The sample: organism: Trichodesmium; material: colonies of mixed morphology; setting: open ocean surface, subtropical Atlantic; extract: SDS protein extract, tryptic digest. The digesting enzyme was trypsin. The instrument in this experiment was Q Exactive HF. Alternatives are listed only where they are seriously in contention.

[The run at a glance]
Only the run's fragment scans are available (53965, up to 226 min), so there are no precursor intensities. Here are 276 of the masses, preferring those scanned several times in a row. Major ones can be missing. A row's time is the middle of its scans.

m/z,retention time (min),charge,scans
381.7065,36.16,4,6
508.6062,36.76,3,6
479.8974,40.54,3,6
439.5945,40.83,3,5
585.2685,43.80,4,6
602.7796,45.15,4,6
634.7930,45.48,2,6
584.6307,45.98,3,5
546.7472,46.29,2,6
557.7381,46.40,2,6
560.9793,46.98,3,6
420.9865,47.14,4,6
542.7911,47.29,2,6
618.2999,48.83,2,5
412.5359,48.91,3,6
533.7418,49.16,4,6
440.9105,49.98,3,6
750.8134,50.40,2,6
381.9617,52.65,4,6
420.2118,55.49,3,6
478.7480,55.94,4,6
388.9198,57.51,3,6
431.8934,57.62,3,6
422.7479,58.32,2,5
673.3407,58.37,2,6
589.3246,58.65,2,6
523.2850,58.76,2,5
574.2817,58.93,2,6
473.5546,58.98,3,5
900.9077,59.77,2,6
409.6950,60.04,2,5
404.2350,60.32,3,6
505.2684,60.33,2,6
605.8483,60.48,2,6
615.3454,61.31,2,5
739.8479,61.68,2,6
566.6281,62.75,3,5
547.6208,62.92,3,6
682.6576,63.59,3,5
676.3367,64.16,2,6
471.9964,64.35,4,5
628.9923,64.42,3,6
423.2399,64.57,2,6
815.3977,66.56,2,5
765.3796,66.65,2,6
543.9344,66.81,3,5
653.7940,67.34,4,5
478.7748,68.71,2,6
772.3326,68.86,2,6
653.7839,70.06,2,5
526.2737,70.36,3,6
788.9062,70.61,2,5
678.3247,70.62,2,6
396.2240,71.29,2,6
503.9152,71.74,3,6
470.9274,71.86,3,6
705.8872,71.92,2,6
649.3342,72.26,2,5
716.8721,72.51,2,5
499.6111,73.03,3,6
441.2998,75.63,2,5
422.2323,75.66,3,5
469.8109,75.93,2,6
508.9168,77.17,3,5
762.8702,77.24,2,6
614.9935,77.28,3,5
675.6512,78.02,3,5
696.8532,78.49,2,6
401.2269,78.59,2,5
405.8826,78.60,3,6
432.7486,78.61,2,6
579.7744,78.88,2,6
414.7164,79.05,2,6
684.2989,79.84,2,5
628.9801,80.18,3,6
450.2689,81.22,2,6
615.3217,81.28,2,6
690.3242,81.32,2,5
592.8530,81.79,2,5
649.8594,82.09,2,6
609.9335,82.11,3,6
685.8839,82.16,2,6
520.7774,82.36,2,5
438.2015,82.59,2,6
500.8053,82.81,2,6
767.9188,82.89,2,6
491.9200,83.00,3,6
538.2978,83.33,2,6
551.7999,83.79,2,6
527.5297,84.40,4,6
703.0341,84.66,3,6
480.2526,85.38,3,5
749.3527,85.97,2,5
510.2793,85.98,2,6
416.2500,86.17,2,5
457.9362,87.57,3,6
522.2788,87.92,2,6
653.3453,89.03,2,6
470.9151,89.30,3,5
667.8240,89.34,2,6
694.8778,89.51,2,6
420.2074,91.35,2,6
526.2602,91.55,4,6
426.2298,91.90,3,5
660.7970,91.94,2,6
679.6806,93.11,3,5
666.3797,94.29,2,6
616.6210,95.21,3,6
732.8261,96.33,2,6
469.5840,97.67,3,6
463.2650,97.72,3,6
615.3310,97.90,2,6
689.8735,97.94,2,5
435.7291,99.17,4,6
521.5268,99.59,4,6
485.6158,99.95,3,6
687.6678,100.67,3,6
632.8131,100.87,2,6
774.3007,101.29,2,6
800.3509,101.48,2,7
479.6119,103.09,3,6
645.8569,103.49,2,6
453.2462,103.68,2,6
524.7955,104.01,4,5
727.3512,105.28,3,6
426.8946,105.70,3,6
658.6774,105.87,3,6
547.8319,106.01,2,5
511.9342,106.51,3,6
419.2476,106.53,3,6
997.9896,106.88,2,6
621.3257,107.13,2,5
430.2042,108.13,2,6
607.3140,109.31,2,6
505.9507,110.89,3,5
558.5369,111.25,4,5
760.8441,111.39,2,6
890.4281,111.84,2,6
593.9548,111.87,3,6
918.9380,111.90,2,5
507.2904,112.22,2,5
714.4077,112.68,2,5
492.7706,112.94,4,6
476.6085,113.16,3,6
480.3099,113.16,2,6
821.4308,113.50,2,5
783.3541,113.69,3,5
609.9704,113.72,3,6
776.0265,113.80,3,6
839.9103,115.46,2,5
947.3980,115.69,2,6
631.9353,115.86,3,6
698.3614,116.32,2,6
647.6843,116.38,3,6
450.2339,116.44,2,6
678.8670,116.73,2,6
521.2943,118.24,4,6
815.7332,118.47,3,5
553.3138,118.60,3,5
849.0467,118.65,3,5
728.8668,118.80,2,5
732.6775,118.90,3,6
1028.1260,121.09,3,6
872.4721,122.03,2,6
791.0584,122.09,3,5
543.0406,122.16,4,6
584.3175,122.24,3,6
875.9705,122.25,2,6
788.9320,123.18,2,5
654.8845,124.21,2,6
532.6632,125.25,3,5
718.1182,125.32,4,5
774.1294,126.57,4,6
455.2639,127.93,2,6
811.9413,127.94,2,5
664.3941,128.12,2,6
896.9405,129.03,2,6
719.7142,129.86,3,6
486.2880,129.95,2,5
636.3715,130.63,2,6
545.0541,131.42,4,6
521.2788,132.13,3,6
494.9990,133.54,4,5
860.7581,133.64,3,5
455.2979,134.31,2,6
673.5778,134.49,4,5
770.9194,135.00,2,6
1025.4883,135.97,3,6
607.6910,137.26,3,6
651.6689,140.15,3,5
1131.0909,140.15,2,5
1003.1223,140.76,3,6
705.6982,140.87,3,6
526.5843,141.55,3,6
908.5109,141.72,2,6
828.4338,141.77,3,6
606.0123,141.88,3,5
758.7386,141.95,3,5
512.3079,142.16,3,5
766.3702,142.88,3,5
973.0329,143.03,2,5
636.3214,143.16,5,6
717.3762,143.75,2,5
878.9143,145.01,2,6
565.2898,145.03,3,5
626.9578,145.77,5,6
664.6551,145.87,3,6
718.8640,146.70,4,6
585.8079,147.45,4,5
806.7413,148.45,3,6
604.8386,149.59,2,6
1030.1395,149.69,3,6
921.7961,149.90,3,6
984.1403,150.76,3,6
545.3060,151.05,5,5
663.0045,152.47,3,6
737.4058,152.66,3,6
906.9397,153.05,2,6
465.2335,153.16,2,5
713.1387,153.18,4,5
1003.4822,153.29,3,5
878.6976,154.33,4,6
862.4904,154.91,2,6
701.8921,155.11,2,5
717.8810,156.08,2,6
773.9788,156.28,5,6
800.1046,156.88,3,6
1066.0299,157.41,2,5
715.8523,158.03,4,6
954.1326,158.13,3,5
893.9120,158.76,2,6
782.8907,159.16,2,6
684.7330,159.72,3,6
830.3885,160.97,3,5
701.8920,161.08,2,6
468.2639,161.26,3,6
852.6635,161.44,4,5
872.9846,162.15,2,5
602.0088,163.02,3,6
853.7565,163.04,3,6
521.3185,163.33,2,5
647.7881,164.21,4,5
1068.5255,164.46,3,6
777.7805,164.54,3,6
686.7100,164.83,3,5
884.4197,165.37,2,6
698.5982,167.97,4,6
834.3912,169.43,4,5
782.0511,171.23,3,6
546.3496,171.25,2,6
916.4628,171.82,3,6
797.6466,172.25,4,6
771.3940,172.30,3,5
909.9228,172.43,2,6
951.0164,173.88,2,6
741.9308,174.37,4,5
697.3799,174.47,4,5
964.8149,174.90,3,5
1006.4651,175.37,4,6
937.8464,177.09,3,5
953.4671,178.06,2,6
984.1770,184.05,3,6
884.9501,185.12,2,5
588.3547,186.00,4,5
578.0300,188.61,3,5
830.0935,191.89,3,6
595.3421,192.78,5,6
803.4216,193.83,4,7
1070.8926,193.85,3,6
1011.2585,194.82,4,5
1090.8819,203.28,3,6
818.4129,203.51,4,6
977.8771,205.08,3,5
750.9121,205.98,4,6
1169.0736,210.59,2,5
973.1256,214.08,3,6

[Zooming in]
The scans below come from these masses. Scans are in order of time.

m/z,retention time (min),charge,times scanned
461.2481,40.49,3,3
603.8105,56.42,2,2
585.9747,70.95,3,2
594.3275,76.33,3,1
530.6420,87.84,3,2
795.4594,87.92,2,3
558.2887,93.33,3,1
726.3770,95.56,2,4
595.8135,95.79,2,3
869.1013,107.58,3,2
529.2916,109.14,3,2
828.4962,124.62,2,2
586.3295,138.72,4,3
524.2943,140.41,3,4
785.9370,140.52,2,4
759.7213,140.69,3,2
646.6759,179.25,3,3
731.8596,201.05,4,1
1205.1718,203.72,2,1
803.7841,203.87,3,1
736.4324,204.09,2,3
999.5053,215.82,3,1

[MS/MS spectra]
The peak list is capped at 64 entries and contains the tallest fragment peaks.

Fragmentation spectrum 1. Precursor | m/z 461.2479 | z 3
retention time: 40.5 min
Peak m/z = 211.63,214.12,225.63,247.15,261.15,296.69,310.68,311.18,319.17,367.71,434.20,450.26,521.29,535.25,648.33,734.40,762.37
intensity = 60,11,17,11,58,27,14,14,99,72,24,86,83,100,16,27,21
Proposed peptide: GRVHAVNITDGSR (firm, 99%)
What each peak is: [(319.17, "y3"), (434.20, "y4"), (535.25, "y5"), (648.33, "y6"), (762.37, "y7"), (450.26, "b4"), (225.63, "b4(2+)"), (521.29, "b5"), (261.15, "b5(2+)"), (310.68, "b6(2+)"), (734.40, "b7"), (367.71, "b7(2+)"), (214.12, "internal VN")]

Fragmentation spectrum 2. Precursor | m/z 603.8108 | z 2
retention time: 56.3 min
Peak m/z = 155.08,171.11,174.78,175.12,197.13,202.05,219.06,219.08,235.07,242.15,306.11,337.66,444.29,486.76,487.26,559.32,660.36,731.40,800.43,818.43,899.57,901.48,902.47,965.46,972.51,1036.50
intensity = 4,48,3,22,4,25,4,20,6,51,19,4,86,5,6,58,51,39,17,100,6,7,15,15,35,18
Proposed peptide: AVAM(+15.99)SATDGLVR (firm, 99%)
What each peak is: [(175.12, "y1"), (444.29, "y4"), (559.32, "y5"), (660.36, "y6"), (731.40, "y7"), (818.43, "y8"), (965.46, "y9"), (1036.50, "y10"), (171.11, "b2"), (242.15, "b3"), (800.43, "y8-H2O"), (972.51, "y10-CH4SO"), (219.08, "internal AM(+15.99)"), (235.07, "internal M(+15.99)S"), (306.11, "internal AM(+15.99)S")]

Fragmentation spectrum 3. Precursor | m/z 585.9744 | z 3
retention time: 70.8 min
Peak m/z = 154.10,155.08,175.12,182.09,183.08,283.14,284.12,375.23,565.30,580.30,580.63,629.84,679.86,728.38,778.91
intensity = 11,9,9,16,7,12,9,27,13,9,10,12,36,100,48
Proposed peptide: QATPTQNQLRQDVTR (good, 90%)
What each peak is: [(175.12, "y1"), (375.23, "y3"), (565.30, "y9(2+)"), (679.86, "y11(2+)"), (728.38, "y12(2+)"), (778.91, "y13(2+)"), (182.09, "b2-H2O"), (183.08, "b2-NH3"), (283.14, "b3-H2O"), (284.12, "b3-NH3"), (580.30, "precursor-NH3(3+)")]

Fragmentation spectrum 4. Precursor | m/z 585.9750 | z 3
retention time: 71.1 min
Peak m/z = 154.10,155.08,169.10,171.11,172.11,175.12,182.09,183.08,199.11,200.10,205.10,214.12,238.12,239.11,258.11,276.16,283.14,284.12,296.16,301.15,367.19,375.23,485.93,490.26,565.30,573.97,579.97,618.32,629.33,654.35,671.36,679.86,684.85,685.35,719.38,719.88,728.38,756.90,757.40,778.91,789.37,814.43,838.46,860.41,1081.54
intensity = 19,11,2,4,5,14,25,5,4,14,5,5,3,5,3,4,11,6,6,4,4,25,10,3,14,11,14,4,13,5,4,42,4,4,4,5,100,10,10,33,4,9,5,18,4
The same precursor as scan 3 and at about the same time. Recurring here: that scan's y1, y3, y9(2+), y11(2+), y12(2+) and y13(2+).
Proposed peptide: QATPTQNQLRQDVTR (firm, 99%)
What each peak is: [(175.12, "y1"), (276.16, "y2"), (375.23, "y3"), (490.26, "y4"), (618.32, "y5"), (565.30, "y9(2+)"), (629.33, "y10(2+)"), (679.86, "y11(2+)"), (728.38, "y12(2+)"), (485.93, "y12(3+)"), (778.91, "y13(2+)"), (814.43, "y14(2+)"), (200.10, "b2"), (301.15, "b3"), (757.40, "y6-NH3"), (719.38, "y12-H2O(2+)"), (719.88, "y12-NH3(2+)"), (182.09, "b2-H2O"), (183.08, "b2-NH3"), (283.14, "b3-H2O"), (284.12, "b3-NH3"), (172.11, "a2"), (579.97, "precursor-H2O(3+)"), (171.11, "internal TP-CO"), (199.11, "internal TP")]

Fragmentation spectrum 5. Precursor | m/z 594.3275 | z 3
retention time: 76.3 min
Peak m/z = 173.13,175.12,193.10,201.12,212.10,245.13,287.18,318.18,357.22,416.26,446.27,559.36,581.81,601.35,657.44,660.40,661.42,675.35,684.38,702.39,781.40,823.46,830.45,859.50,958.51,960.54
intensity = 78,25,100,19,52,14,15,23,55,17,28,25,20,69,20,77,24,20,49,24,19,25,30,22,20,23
Proposed peptide: TVRPFTQQYTLKNGK (firm, 99%)
What each peak is: [(318.18, "y3"), (446.27, "y4"), (559.36, "y5"), (660.40, "y6"), (823.46, "y7"), (201.12, "b2"), (357.22, "b3"), (601.35, "b5"), (702.39, "b6"), (830.45, "b7"), (958.51, "b8"), (684.38, "b6-H2O"), (173.13, "a2"), (245.13, "internal PF")]

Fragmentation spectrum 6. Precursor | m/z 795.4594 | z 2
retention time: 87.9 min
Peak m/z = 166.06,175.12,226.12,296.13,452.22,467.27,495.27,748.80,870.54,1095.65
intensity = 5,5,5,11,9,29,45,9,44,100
Proposed peptide: AKASHPQPTLLALSR (tentative, 60%)
What each peak is: [(175.12, "y1"), (870.54, "y8"), (1095.65, "y10"), (495.27, "b5"), (467.27, "a5"), (226.12, "internal PQ"), (296.13, "internal ASH")]

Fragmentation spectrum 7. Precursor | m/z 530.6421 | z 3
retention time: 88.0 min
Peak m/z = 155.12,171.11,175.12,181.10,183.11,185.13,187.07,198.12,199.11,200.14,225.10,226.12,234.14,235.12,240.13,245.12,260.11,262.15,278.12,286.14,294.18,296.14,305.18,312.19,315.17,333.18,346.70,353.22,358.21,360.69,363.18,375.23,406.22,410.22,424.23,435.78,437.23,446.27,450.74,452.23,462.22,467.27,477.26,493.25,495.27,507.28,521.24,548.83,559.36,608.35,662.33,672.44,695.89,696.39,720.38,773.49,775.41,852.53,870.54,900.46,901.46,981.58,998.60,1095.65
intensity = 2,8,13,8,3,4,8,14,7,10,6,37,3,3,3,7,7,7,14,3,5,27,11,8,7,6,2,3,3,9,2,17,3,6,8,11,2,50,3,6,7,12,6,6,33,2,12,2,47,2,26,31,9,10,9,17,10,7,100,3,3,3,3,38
Proposed peptide: AKASHPQPTLLALSR (firm, 99%)
What each peak is: [(175.12, "y1"), (262.15, "y2"), (375.23, "y3"), (446.27, "y4"), (559.36, "y5"), (672.44, "y6"), (773.49, "y7"), (870.54, "y8"), (435.78, "y8(2+)"), (998.60, "y9"), (1095.65, "y10"), (695.89, "y13(2+)"), (200.14, "b2"), (358.21, "b4"), (495.27, "b5"), (720.38, "b7"), (360.69, "b7(2+)"), (245.12, "y2-NH3"), (852.53, "y8-H2O"), (981.58, "y9-NH3"), (183.11, "b2-NH3"), (477.26, "b5-H2O"), (900.46, "b9-H2O"), (450.74, "b9-H2O(2+)"), (467.27, "a5"), (171.11, "internal PT-CO"), (181.10, "internal PT-H2O"), (185.13, "internal LA"), (198.12, "internal PQ-CO"), (199.11, "internal PT"), (225.10, "internal SH"), (226.12, "internal PQ"), (235.12, "internal HP"), (278.12, "internal ASH-H2O"), (294.18, "internal PTL-H2O"), (296.14, "internal ASH"), (312.19, "internal PTL"), (363.18, "internal HPQ"), (424.23, "internal KASH"), (696.39, "y13(2+) isotope"), (901.46, "b9-H2O isotope")]
Another precursor seems to contribute: EGVISLEEGK/2 at m/z 530.78, with b2 187.07, b3 286.14, y3 333.18, y4 462.22, y6 662.33

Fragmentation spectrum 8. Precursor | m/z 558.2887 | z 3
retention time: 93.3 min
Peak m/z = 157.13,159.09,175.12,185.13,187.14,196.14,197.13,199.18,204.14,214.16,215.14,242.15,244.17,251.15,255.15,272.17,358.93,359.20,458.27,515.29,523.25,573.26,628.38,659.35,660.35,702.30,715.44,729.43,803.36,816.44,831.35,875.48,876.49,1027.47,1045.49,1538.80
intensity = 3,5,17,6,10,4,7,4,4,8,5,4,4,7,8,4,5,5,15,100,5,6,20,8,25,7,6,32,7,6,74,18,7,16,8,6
Proposed peptide: ATREDEEITLGVSPR (firm, 99%)
What each peak is: [(175.12, "y1"), (272.17, "y2"), (359.20, "y3"), (458.27, "y4"), (515.29, "y5"), (628.38, "y6"), (729.43, "y7"), (573.26, "b5"), (702.30, "b6"), (831.35, "b7"), (1045.49, "b9"), (523.25, "b9(2+)"), (255.15, "y2-NH3"), (1027.47, "b9-H2O"), (803.36, "a7"), (187.14, "internal IT-CO"), (197.13, "internal IT-H2O"), (215.14, "internal IT")]

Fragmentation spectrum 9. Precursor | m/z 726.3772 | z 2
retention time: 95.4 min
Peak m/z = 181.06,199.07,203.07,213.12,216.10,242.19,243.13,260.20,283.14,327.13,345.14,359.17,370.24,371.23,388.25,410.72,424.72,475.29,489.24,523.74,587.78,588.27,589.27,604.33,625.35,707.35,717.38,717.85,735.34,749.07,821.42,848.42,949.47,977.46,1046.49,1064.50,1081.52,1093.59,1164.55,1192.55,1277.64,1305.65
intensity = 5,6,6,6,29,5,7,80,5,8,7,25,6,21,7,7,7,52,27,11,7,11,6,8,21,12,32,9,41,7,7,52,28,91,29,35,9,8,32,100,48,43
Proposed peptide: SDRQTFLESQLK (firm, 99%)
What each peak is: [(260.20, "y2"), (388.25, "y3"), (475.29, "y4"), (604.33, "y5"), (1093.59, "y9"), (625.35, "y10(2+)"), (203.07, "b2"), (359.17, "b3"), (588.27, "b5"), (735.34, "b6"), (848.42, "b7"), (424.72, "b7(2+)"), (977.46, "b8"), (489.24, "b8(2+)"), (1064.50, "b9"), (1192.55, "b10"), (1305.65, "b11"), (242.19, "y2-H2O"), (370.24, "y3-H2O"), (371.23, "y3-NH3"), (1046.49, "b9-H2O"), (523.74, "b9-H2O(2+)"), (587.78, "b10-H2O(2+)"), (949.47, "a8"), (717.38, "precursor-H2O(2+)"), (717.85, "precursor-NH3(2+)"), (216.10, "internal SQ"), (243.13, "internal LE"), (327.13, "internal ESQ-H2O"), (345.14, "internal ESQ")]

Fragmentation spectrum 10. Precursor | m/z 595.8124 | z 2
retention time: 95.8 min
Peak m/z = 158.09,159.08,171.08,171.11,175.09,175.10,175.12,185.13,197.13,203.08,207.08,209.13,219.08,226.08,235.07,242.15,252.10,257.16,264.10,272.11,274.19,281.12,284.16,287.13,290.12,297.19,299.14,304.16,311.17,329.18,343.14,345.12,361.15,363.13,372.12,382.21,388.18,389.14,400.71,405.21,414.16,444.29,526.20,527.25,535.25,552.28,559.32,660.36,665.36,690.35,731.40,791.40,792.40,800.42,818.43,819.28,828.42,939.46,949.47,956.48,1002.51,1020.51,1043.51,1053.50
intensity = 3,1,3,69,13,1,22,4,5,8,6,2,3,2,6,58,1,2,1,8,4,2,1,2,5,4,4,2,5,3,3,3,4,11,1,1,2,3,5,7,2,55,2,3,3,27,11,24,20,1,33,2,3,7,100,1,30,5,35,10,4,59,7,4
Compared with scan 2, the neutral mass is about 16.00 Da lighter. Shared peaks include that scan's b2, b3, y1, y4, y5, y6, y7 and y8. Shifted by that mass: that scan's y9 to 949.47, y10 to 1020.51.
Proposed peptide: AVAMSATDGLVR (firm, 99%)
What each peak is: [(175.12, "y1"), (274.19, "y2"), (444.29, "y4"), (559.32, "y5"), (660.36, "y6"), (731.40, "y7"), (818.43, "y8"), (949.47, "y9"), (1020.51, "y10"), (171.11, "b2"), (242.15, "b3"), (158.09, "y1-NH3"), (257.16, "y2-NH3"), (800.42, "y8-H2O"), (400.71, "y8-H2O(2+)"), (1002.51, "y10-H2O"), (159.08, "internal SA"), (175.09, "internal AM-CO"), (203.08, "internal AM"), (219.08, "internal MS"), (272.11, "internal AMS-H2O"), (290.12, "internal AMS"), (361.15, "internal AMSA")]

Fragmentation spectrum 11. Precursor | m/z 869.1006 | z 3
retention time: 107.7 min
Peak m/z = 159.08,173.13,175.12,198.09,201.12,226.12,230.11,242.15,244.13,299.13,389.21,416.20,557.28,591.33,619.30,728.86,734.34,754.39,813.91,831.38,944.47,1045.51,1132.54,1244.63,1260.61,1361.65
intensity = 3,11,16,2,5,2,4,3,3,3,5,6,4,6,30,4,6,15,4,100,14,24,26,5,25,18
Proposed peptide: DKGTGKEQSISITGASTLPDTEVDR (firm, 99%)
What each peak is: [(175.12, "y1"), (389.21, "y3"), (619.30, "y5"), (734.34, "y6"), (831.38, "y7"), (416.20, "y7(2+)"), (944.47, "y8"), (1045.51, "y9"), (1132.54, "y10"), (1260.61, "y12"), (1361.65, "y13"), (244.13, "b2"), (230.11, "b5(2+)"), (1244.63, "b12"), (226.12, "b2-H2O"), (557.28, "b11-H2O(2+)"), (728.86, "b15-NH3(2+)"), (159.08, "internal GT"), (173.13, "internal SI-CO"), (201.12, "internal SI")]

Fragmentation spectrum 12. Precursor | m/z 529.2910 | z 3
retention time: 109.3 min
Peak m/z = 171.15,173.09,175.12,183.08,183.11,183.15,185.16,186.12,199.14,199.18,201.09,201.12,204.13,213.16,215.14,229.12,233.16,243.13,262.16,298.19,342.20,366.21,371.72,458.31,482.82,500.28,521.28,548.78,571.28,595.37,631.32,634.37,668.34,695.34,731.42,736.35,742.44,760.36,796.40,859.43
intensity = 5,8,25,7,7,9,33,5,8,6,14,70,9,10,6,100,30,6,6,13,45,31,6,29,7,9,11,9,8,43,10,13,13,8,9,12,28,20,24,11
Proposed peptide: no peptide assigned

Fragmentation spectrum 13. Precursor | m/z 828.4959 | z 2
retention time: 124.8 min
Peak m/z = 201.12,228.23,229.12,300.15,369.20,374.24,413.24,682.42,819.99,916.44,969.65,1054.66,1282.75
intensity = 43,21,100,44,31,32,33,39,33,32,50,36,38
Proposed peptide: VEAIIRPFKLDQVK (good, 90%)
What each peak is: [(374.24, "y3"), (229.12, "b2"), (300.15, "b3"), (413.24, "b4"), (682.42, "b6"), (1282.75, "b11"), (201.12, "a2"), (819.99, "precursor-NH3(2+)")]

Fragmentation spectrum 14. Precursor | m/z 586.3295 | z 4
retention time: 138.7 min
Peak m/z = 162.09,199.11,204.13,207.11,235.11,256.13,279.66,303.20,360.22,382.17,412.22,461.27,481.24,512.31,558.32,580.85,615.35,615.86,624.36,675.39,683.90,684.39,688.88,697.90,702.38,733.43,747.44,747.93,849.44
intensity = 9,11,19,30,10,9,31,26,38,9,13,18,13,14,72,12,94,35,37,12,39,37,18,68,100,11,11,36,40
Proposed peptide: VGLKNPNRPIASFVFSGPTGVGK (firm, 99%)
What each peak is: [(204.13, "y2"), (303.20, "y3"), (360.22, "y4"), (461.27, "y5"), (558.32, "y6"), (279.66, "y6(2+)"), (615.35, "y7"), (702.38, "y8"), (849.44, "y9"), (512.31, "b5"), (580.85, "b11(2+)"), (624.36, "b12(2+)"), (697.90, "b13(2+)"), (747.44, "b14(2+)"), (615.86, "b12-NH3(2+)"), (688.88, "b13-H2O(2+)"), (199.11, "internal PT"), (207.11, "internal SF-CO"), (235.11, "internal SF"), (256.13, "internal GPT"), (412.22, "internal PTGVG")]

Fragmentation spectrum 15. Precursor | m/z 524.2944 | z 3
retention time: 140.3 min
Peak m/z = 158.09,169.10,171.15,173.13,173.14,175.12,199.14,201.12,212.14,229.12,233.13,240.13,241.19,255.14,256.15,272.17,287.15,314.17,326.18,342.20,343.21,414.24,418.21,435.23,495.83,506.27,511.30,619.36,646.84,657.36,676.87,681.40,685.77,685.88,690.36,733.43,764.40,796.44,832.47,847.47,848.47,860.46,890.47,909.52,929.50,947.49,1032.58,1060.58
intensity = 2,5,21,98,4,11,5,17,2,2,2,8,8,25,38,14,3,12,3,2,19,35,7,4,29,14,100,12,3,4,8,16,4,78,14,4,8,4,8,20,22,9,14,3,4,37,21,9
Proposed peptide: SLGTFRLDGIPAAPR (firm, 99%)
What each peak is: [(175.12, "y1"), (272.17, "y2"), (343.21, "y3"), (414.24, "y4"), (511.30, "y5"), (256.15, "y5(2+)"), (681.40, "y7"), (909.52, "y9"), (657.36, "y12(2+)"), (685.88, "y13(2+)"), (201.12, "b2"), (890.47, "b8"), (947.49, "b9"), (1060.58, "b10"), (158.09, "y1-NH3"), (255.14, "y2-NH3"), (326.18, "y3-NH3"), (676.87, "y13-H2O(2+)"), (240.13, "b3-H2O"), (690.36, "b14-NH3(2+)"), (173.13, "a2"), (1032.58, "a10"), (169.10, "internal PA"), (229.12, "internal LD")]
Another precursor seems to contribute: VVDLLAPYR/2 at m/z 523.31, with b2 199.14, b3 314.17, y3 435.23, y4 506.27, y5 619.36, y7 847.47

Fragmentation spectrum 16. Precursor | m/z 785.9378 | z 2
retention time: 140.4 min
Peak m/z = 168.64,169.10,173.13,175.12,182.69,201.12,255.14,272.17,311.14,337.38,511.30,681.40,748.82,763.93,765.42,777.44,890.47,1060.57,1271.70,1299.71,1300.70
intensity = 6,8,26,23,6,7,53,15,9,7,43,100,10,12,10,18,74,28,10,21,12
The same neutral mass as scan 15, in a different charge state and at about the same time. Shared peaks include that scan's b2, b8, b10, y1, y2, y5 and y7.
Proposed peptide: SLGTFRLDGIPAAPR (good, 90%)
What each peak is: [(175.12, "y1"), (272.17, "y2"), (511.30, "y5"), (681.40, "y7"), (201.12, "b2"), (890.47, "b8"), (1060.57, "b10"), (1299.71, "b13"), (255.14, "y2-NH3"), (173.13, "a2"), (1271.70, "a13"), (169.10, "internal PA")]

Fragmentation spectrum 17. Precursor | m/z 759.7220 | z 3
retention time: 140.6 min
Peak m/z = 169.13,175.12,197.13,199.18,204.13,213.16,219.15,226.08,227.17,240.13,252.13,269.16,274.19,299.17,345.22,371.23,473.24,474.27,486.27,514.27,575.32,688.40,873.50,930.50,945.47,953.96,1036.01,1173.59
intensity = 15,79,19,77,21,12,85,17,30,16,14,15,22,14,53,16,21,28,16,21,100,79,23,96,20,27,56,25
Proposed peptide: LIGSPPGYVGYNEGGQLTEAVR (good, 90%)
What each peak is: [(175.12, "y1"), (274.19, "y2"), (345.22, "y3"), (474.27, "y4"), (575.32, "y5"), (688.40, "y6"), (930.50, "y9"), (1173.59, "y11"), (953.96, "y18(2+)"), (227.17, "b2"), (371.23, "b4"), (199.18, "a2"), (252.13, "internal PPG")]

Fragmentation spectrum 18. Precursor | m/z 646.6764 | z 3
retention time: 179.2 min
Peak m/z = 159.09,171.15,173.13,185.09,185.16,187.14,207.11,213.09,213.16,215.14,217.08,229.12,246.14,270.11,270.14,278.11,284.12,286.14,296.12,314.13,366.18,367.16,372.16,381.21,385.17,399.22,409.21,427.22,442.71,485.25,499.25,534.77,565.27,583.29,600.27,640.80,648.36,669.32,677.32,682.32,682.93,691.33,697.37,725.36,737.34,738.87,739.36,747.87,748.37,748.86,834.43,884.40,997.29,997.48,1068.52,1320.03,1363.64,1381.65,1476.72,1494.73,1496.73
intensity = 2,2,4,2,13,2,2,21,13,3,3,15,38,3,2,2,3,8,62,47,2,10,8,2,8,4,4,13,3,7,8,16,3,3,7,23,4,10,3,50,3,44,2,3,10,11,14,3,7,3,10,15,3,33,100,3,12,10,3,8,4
Proposed peptide: AYHLDHFLAPDTLVVLN (firm, 99%)
What each peak is: [(246.14, "y2"), (372.16, "b3"), (485.25, "b4"), (600.27, "b5"), (737.34, "b6"), (884.40, "b7"), (442.71, "b7(2+)"), (997.48, "b8"), (499.25, "b8(2+)"), (1068.52, "b9"), (534.77, "b9(2+)"), (583.29, "b10(2+)"), (640.80, "b11(2+)"), (1381.65, "b12"), (691.33, "b12(2+)"), (1494.73, "b13"), (747.87, "b13(2+)"), (229.12, "y2-NH3"), (1363.64, "b12-H2O"), (682.32, "b12-H2O(2+)"), (1476.72, "b13-H2O"), (738.87, "b13-H2O(2+)"), (207.11, "a2"), (185.09, "internal PD-CO"), (185.16, "internal LV-CO"), (187.14, "internal TL-CO"), (213.09, "internal PD"), (213.16, "internal LV"), (215.14, "internal TL"), (217.08, "internal DT"), (284.12, "internal APD"), (296.12, "internal PDT-H2O"), (314.13, "internal PDT"), (366.18, "internal HLD"), (385.17, "internal APDT"), (427.22, "internal PDTL")]

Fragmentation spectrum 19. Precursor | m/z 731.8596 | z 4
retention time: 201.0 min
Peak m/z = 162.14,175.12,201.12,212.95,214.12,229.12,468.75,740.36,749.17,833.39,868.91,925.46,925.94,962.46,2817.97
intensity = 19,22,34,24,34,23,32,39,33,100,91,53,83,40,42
Proposed peptide: EVYEALQELLAGEVEAEDAERYIER (good, 90%)
What each peak is: [(175.12, "y1"), (468.75, "y7(2+)"), (740.36, "y12(2+)"), (868.91, "y15(2+)"), (925.46, "y16(2+)"), (229.12, "b2"), (833.39, "b7"), (962.46, "b8"), (201.12, "a2")]

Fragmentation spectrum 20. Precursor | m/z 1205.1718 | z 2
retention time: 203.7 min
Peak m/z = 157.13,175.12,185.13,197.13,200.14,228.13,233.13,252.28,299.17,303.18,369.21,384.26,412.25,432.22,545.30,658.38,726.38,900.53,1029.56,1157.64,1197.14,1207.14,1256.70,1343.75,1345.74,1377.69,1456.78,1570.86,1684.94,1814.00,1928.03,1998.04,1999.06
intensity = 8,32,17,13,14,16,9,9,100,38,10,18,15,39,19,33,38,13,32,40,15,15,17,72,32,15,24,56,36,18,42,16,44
Proposed peptide: ALNIANEINLSVKELELLEQR (firm, 99%)
What each peak is: [(175.12, "y1"), (303.18, "y2"), (432.22, "y3"), (545.30, "y4"), (658.38, "y5"), (1029.56, "y8"), (1157.64, "y9"), (1256.70, "y10"), (1343.75, "y11"), (1570.86, "y13"), (185.13, "b2"), (299.17, "b3"), (412.25, "b4"), (726.38, "b7"), (157.13, "a2"), (384.26, "a4"), (200.14, "internal LN-CO"), (228.13, "internal LN")]

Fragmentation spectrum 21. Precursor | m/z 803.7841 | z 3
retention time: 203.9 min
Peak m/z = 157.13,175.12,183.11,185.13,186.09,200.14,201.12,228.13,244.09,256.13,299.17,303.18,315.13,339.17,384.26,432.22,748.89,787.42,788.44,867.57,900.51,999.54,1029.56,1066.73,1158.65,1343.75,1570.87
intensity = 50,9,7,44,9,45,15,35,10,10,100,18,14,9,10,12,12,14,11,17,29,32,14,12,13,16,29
Same neutral mass as scan 20, in a different charge state and at about the same time. Shared peaks include scan 20's b2, b3, y1, y2, y3, y8, y11 and y13.
Proposed peptide: ALNIANEINLSVKELELLEQR (firm, 99%)
What each peak is: [(175.12, "y1"), (303.18, "y2"), (432.22, "y3"), (787.42, "y6"), (900.51, "y7"), (1029.56, "y8"), (1343.75, "y11"), (1570.87, "y13"), (999.54, "y17(2+)"), (185.13, "b2"), (299.17, "b3"), (157.13, "a2"), (183.11, "internal LS-H2O"), (186.09, "internal AN"), (200.14, "internal LN-CO"), (201.12, "internal LS"), (228.13, "internal LN"), (244.09, "internal NE"), (315.13, "internal ANE")]

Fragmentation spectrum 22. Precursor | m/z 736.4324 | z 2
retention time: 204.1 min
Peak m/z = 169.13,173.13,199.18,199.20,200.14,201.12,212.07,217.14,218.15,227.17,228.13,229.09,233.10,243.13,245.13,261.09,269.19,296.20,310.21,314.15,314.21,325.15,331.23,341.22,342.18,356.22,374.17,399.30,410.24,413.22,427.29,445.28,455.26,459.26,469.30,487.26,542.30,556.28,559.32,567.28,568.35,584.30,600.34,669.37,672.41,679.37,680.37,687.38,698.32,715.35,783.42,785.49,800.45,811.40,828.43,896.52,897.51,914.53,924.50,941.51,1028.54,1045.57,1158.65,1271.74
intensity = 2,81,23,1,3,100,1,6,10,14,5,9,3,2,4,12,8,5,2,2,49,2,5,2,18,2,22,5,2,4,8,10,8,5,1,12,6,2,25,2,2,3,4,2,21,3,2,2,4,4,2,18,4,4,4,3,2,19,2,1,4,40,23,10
Proposed peptide: TVIIMELINNIAK (fair, 65%); TVLIMELINNIAK (speculative, 30%)
What each peak is for the first candidate: [(218.15, "y2"), (331.23, "y3"), (445.28, "y4"), (559.32, "y5"), (672.41, "y6"), (785.49, "y7"), (914.53, "y8"), (1045.57, "y9"), (1158.65, "y10"), (1271.74, "y11"), (201.12, "b2"), (314.21, "b3"), (427.29, "b4"), (687.38, "b6"), (200.14, "y2-H2O"), (542.30, "y5-NH3"), (896.52, "y8-H2O"), (897.51, "y8-NH3"), (1028.54, "y9-NH3"), (296.20, "b3-H2O"), (173.13, "a2"), (399.30, "a4"), (199.18, "internal II-CO"), (217.14, "internal IM-CO"), (227.17, "internal II"), (228.13, "internal IN"), (229.09, "internal NN"), (233.10, "internal ME-CO"), (243.13, "internal EL"), (245.13, "internal IM"), (261.09, "internal ME"), (341.22, "internal LIN"), (342.18, "internal INN"), (356.22, "internal ELI"), (374.17, "internal IME"), (413.22, "internal NNIA"), (455.26, "internal LINN"), (487.26, "internal IIME")]

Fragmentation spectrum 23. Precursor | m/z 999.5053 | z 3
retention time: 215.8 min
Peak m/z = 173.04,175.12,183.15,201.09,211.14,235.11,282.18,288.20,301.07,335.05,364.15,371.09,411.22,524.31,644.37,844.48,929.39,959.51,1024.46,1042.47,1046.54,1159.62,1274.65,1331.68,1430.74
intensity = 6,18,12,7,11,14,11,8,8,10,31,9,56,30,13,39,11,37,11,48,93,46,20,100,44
Proposed peptide: YAEIDSSYIPIAEIVGDISDSLNEILR as its M+1 isotope (firm, 99%)
What each peak is: [(175.12, "y1"), (288.20, "y2"), (644.37, "y5"), (844.48, "y7"), (959.51, "y8"), (1046.54, "y9"), (1159.62, "y10"), (1274.65, "y11"), (1331.68, "y12"), (1430.74, "y13"), (235.11, "b2"), (364.15, "b3"), (929.39, "b8"), (1042.47, "b9"), (1024.46, "b9-H2O"), (183.15, "internal IP-CO"), (201.09, "internal AE"), (211.14, "internal IP"), (282.18, "internal PIA"), (411.22, "internal PIAE")]

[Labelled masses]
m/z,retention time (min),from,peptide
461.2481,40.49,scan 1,GRVHAVNITDGSR
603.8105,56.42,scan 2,AVAM(+15.99)SATDGLVR
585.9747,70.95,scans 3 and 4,QATPTQNQLRQDVTR
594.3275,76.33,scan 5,TVRPFTQQYTLKNGK
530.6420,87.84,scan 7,AKASHPQPTLLALSR
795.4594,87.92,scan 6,AKASHPQPTLLALSR (uncertain)
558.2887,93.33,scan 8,ATREDEEITLGVSPR
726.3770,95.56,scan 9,SDRQTFLESQLK
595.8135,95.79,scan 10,AVAMSATDGLVR
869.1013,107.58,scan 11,DKGTGKEQSISITGASTLPDTEVDR
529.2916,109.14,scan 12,not assigned
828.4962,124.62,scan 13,VEAIIRPFKLDQVK
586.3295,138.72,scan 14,VGLKNPNRPIASFVFSGPTGVGK
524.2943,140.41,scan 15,SLGTFRLDGIPAAPR
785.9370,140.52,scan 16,SLGTFRLDGIPAAPR
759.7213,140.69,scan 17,LIGSPPGYVGYNEGGQLTEAVR
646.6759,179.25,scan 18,AYHLDHFLAPDTLVVLN
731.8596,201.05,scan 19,EVYEALQELLAGEVEAEDAERYIER
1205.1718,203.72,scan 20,ALNIANEINLSVKELELLEQR
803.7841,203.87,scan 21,ALNIANEINLSVKELELLEQR
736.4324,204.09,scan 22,TVIIMELINNIAK (I or L uncertain)
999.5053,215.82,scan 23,YAEIDSSYIPIAEIVGDISDSLNEILR as its M+1 isotope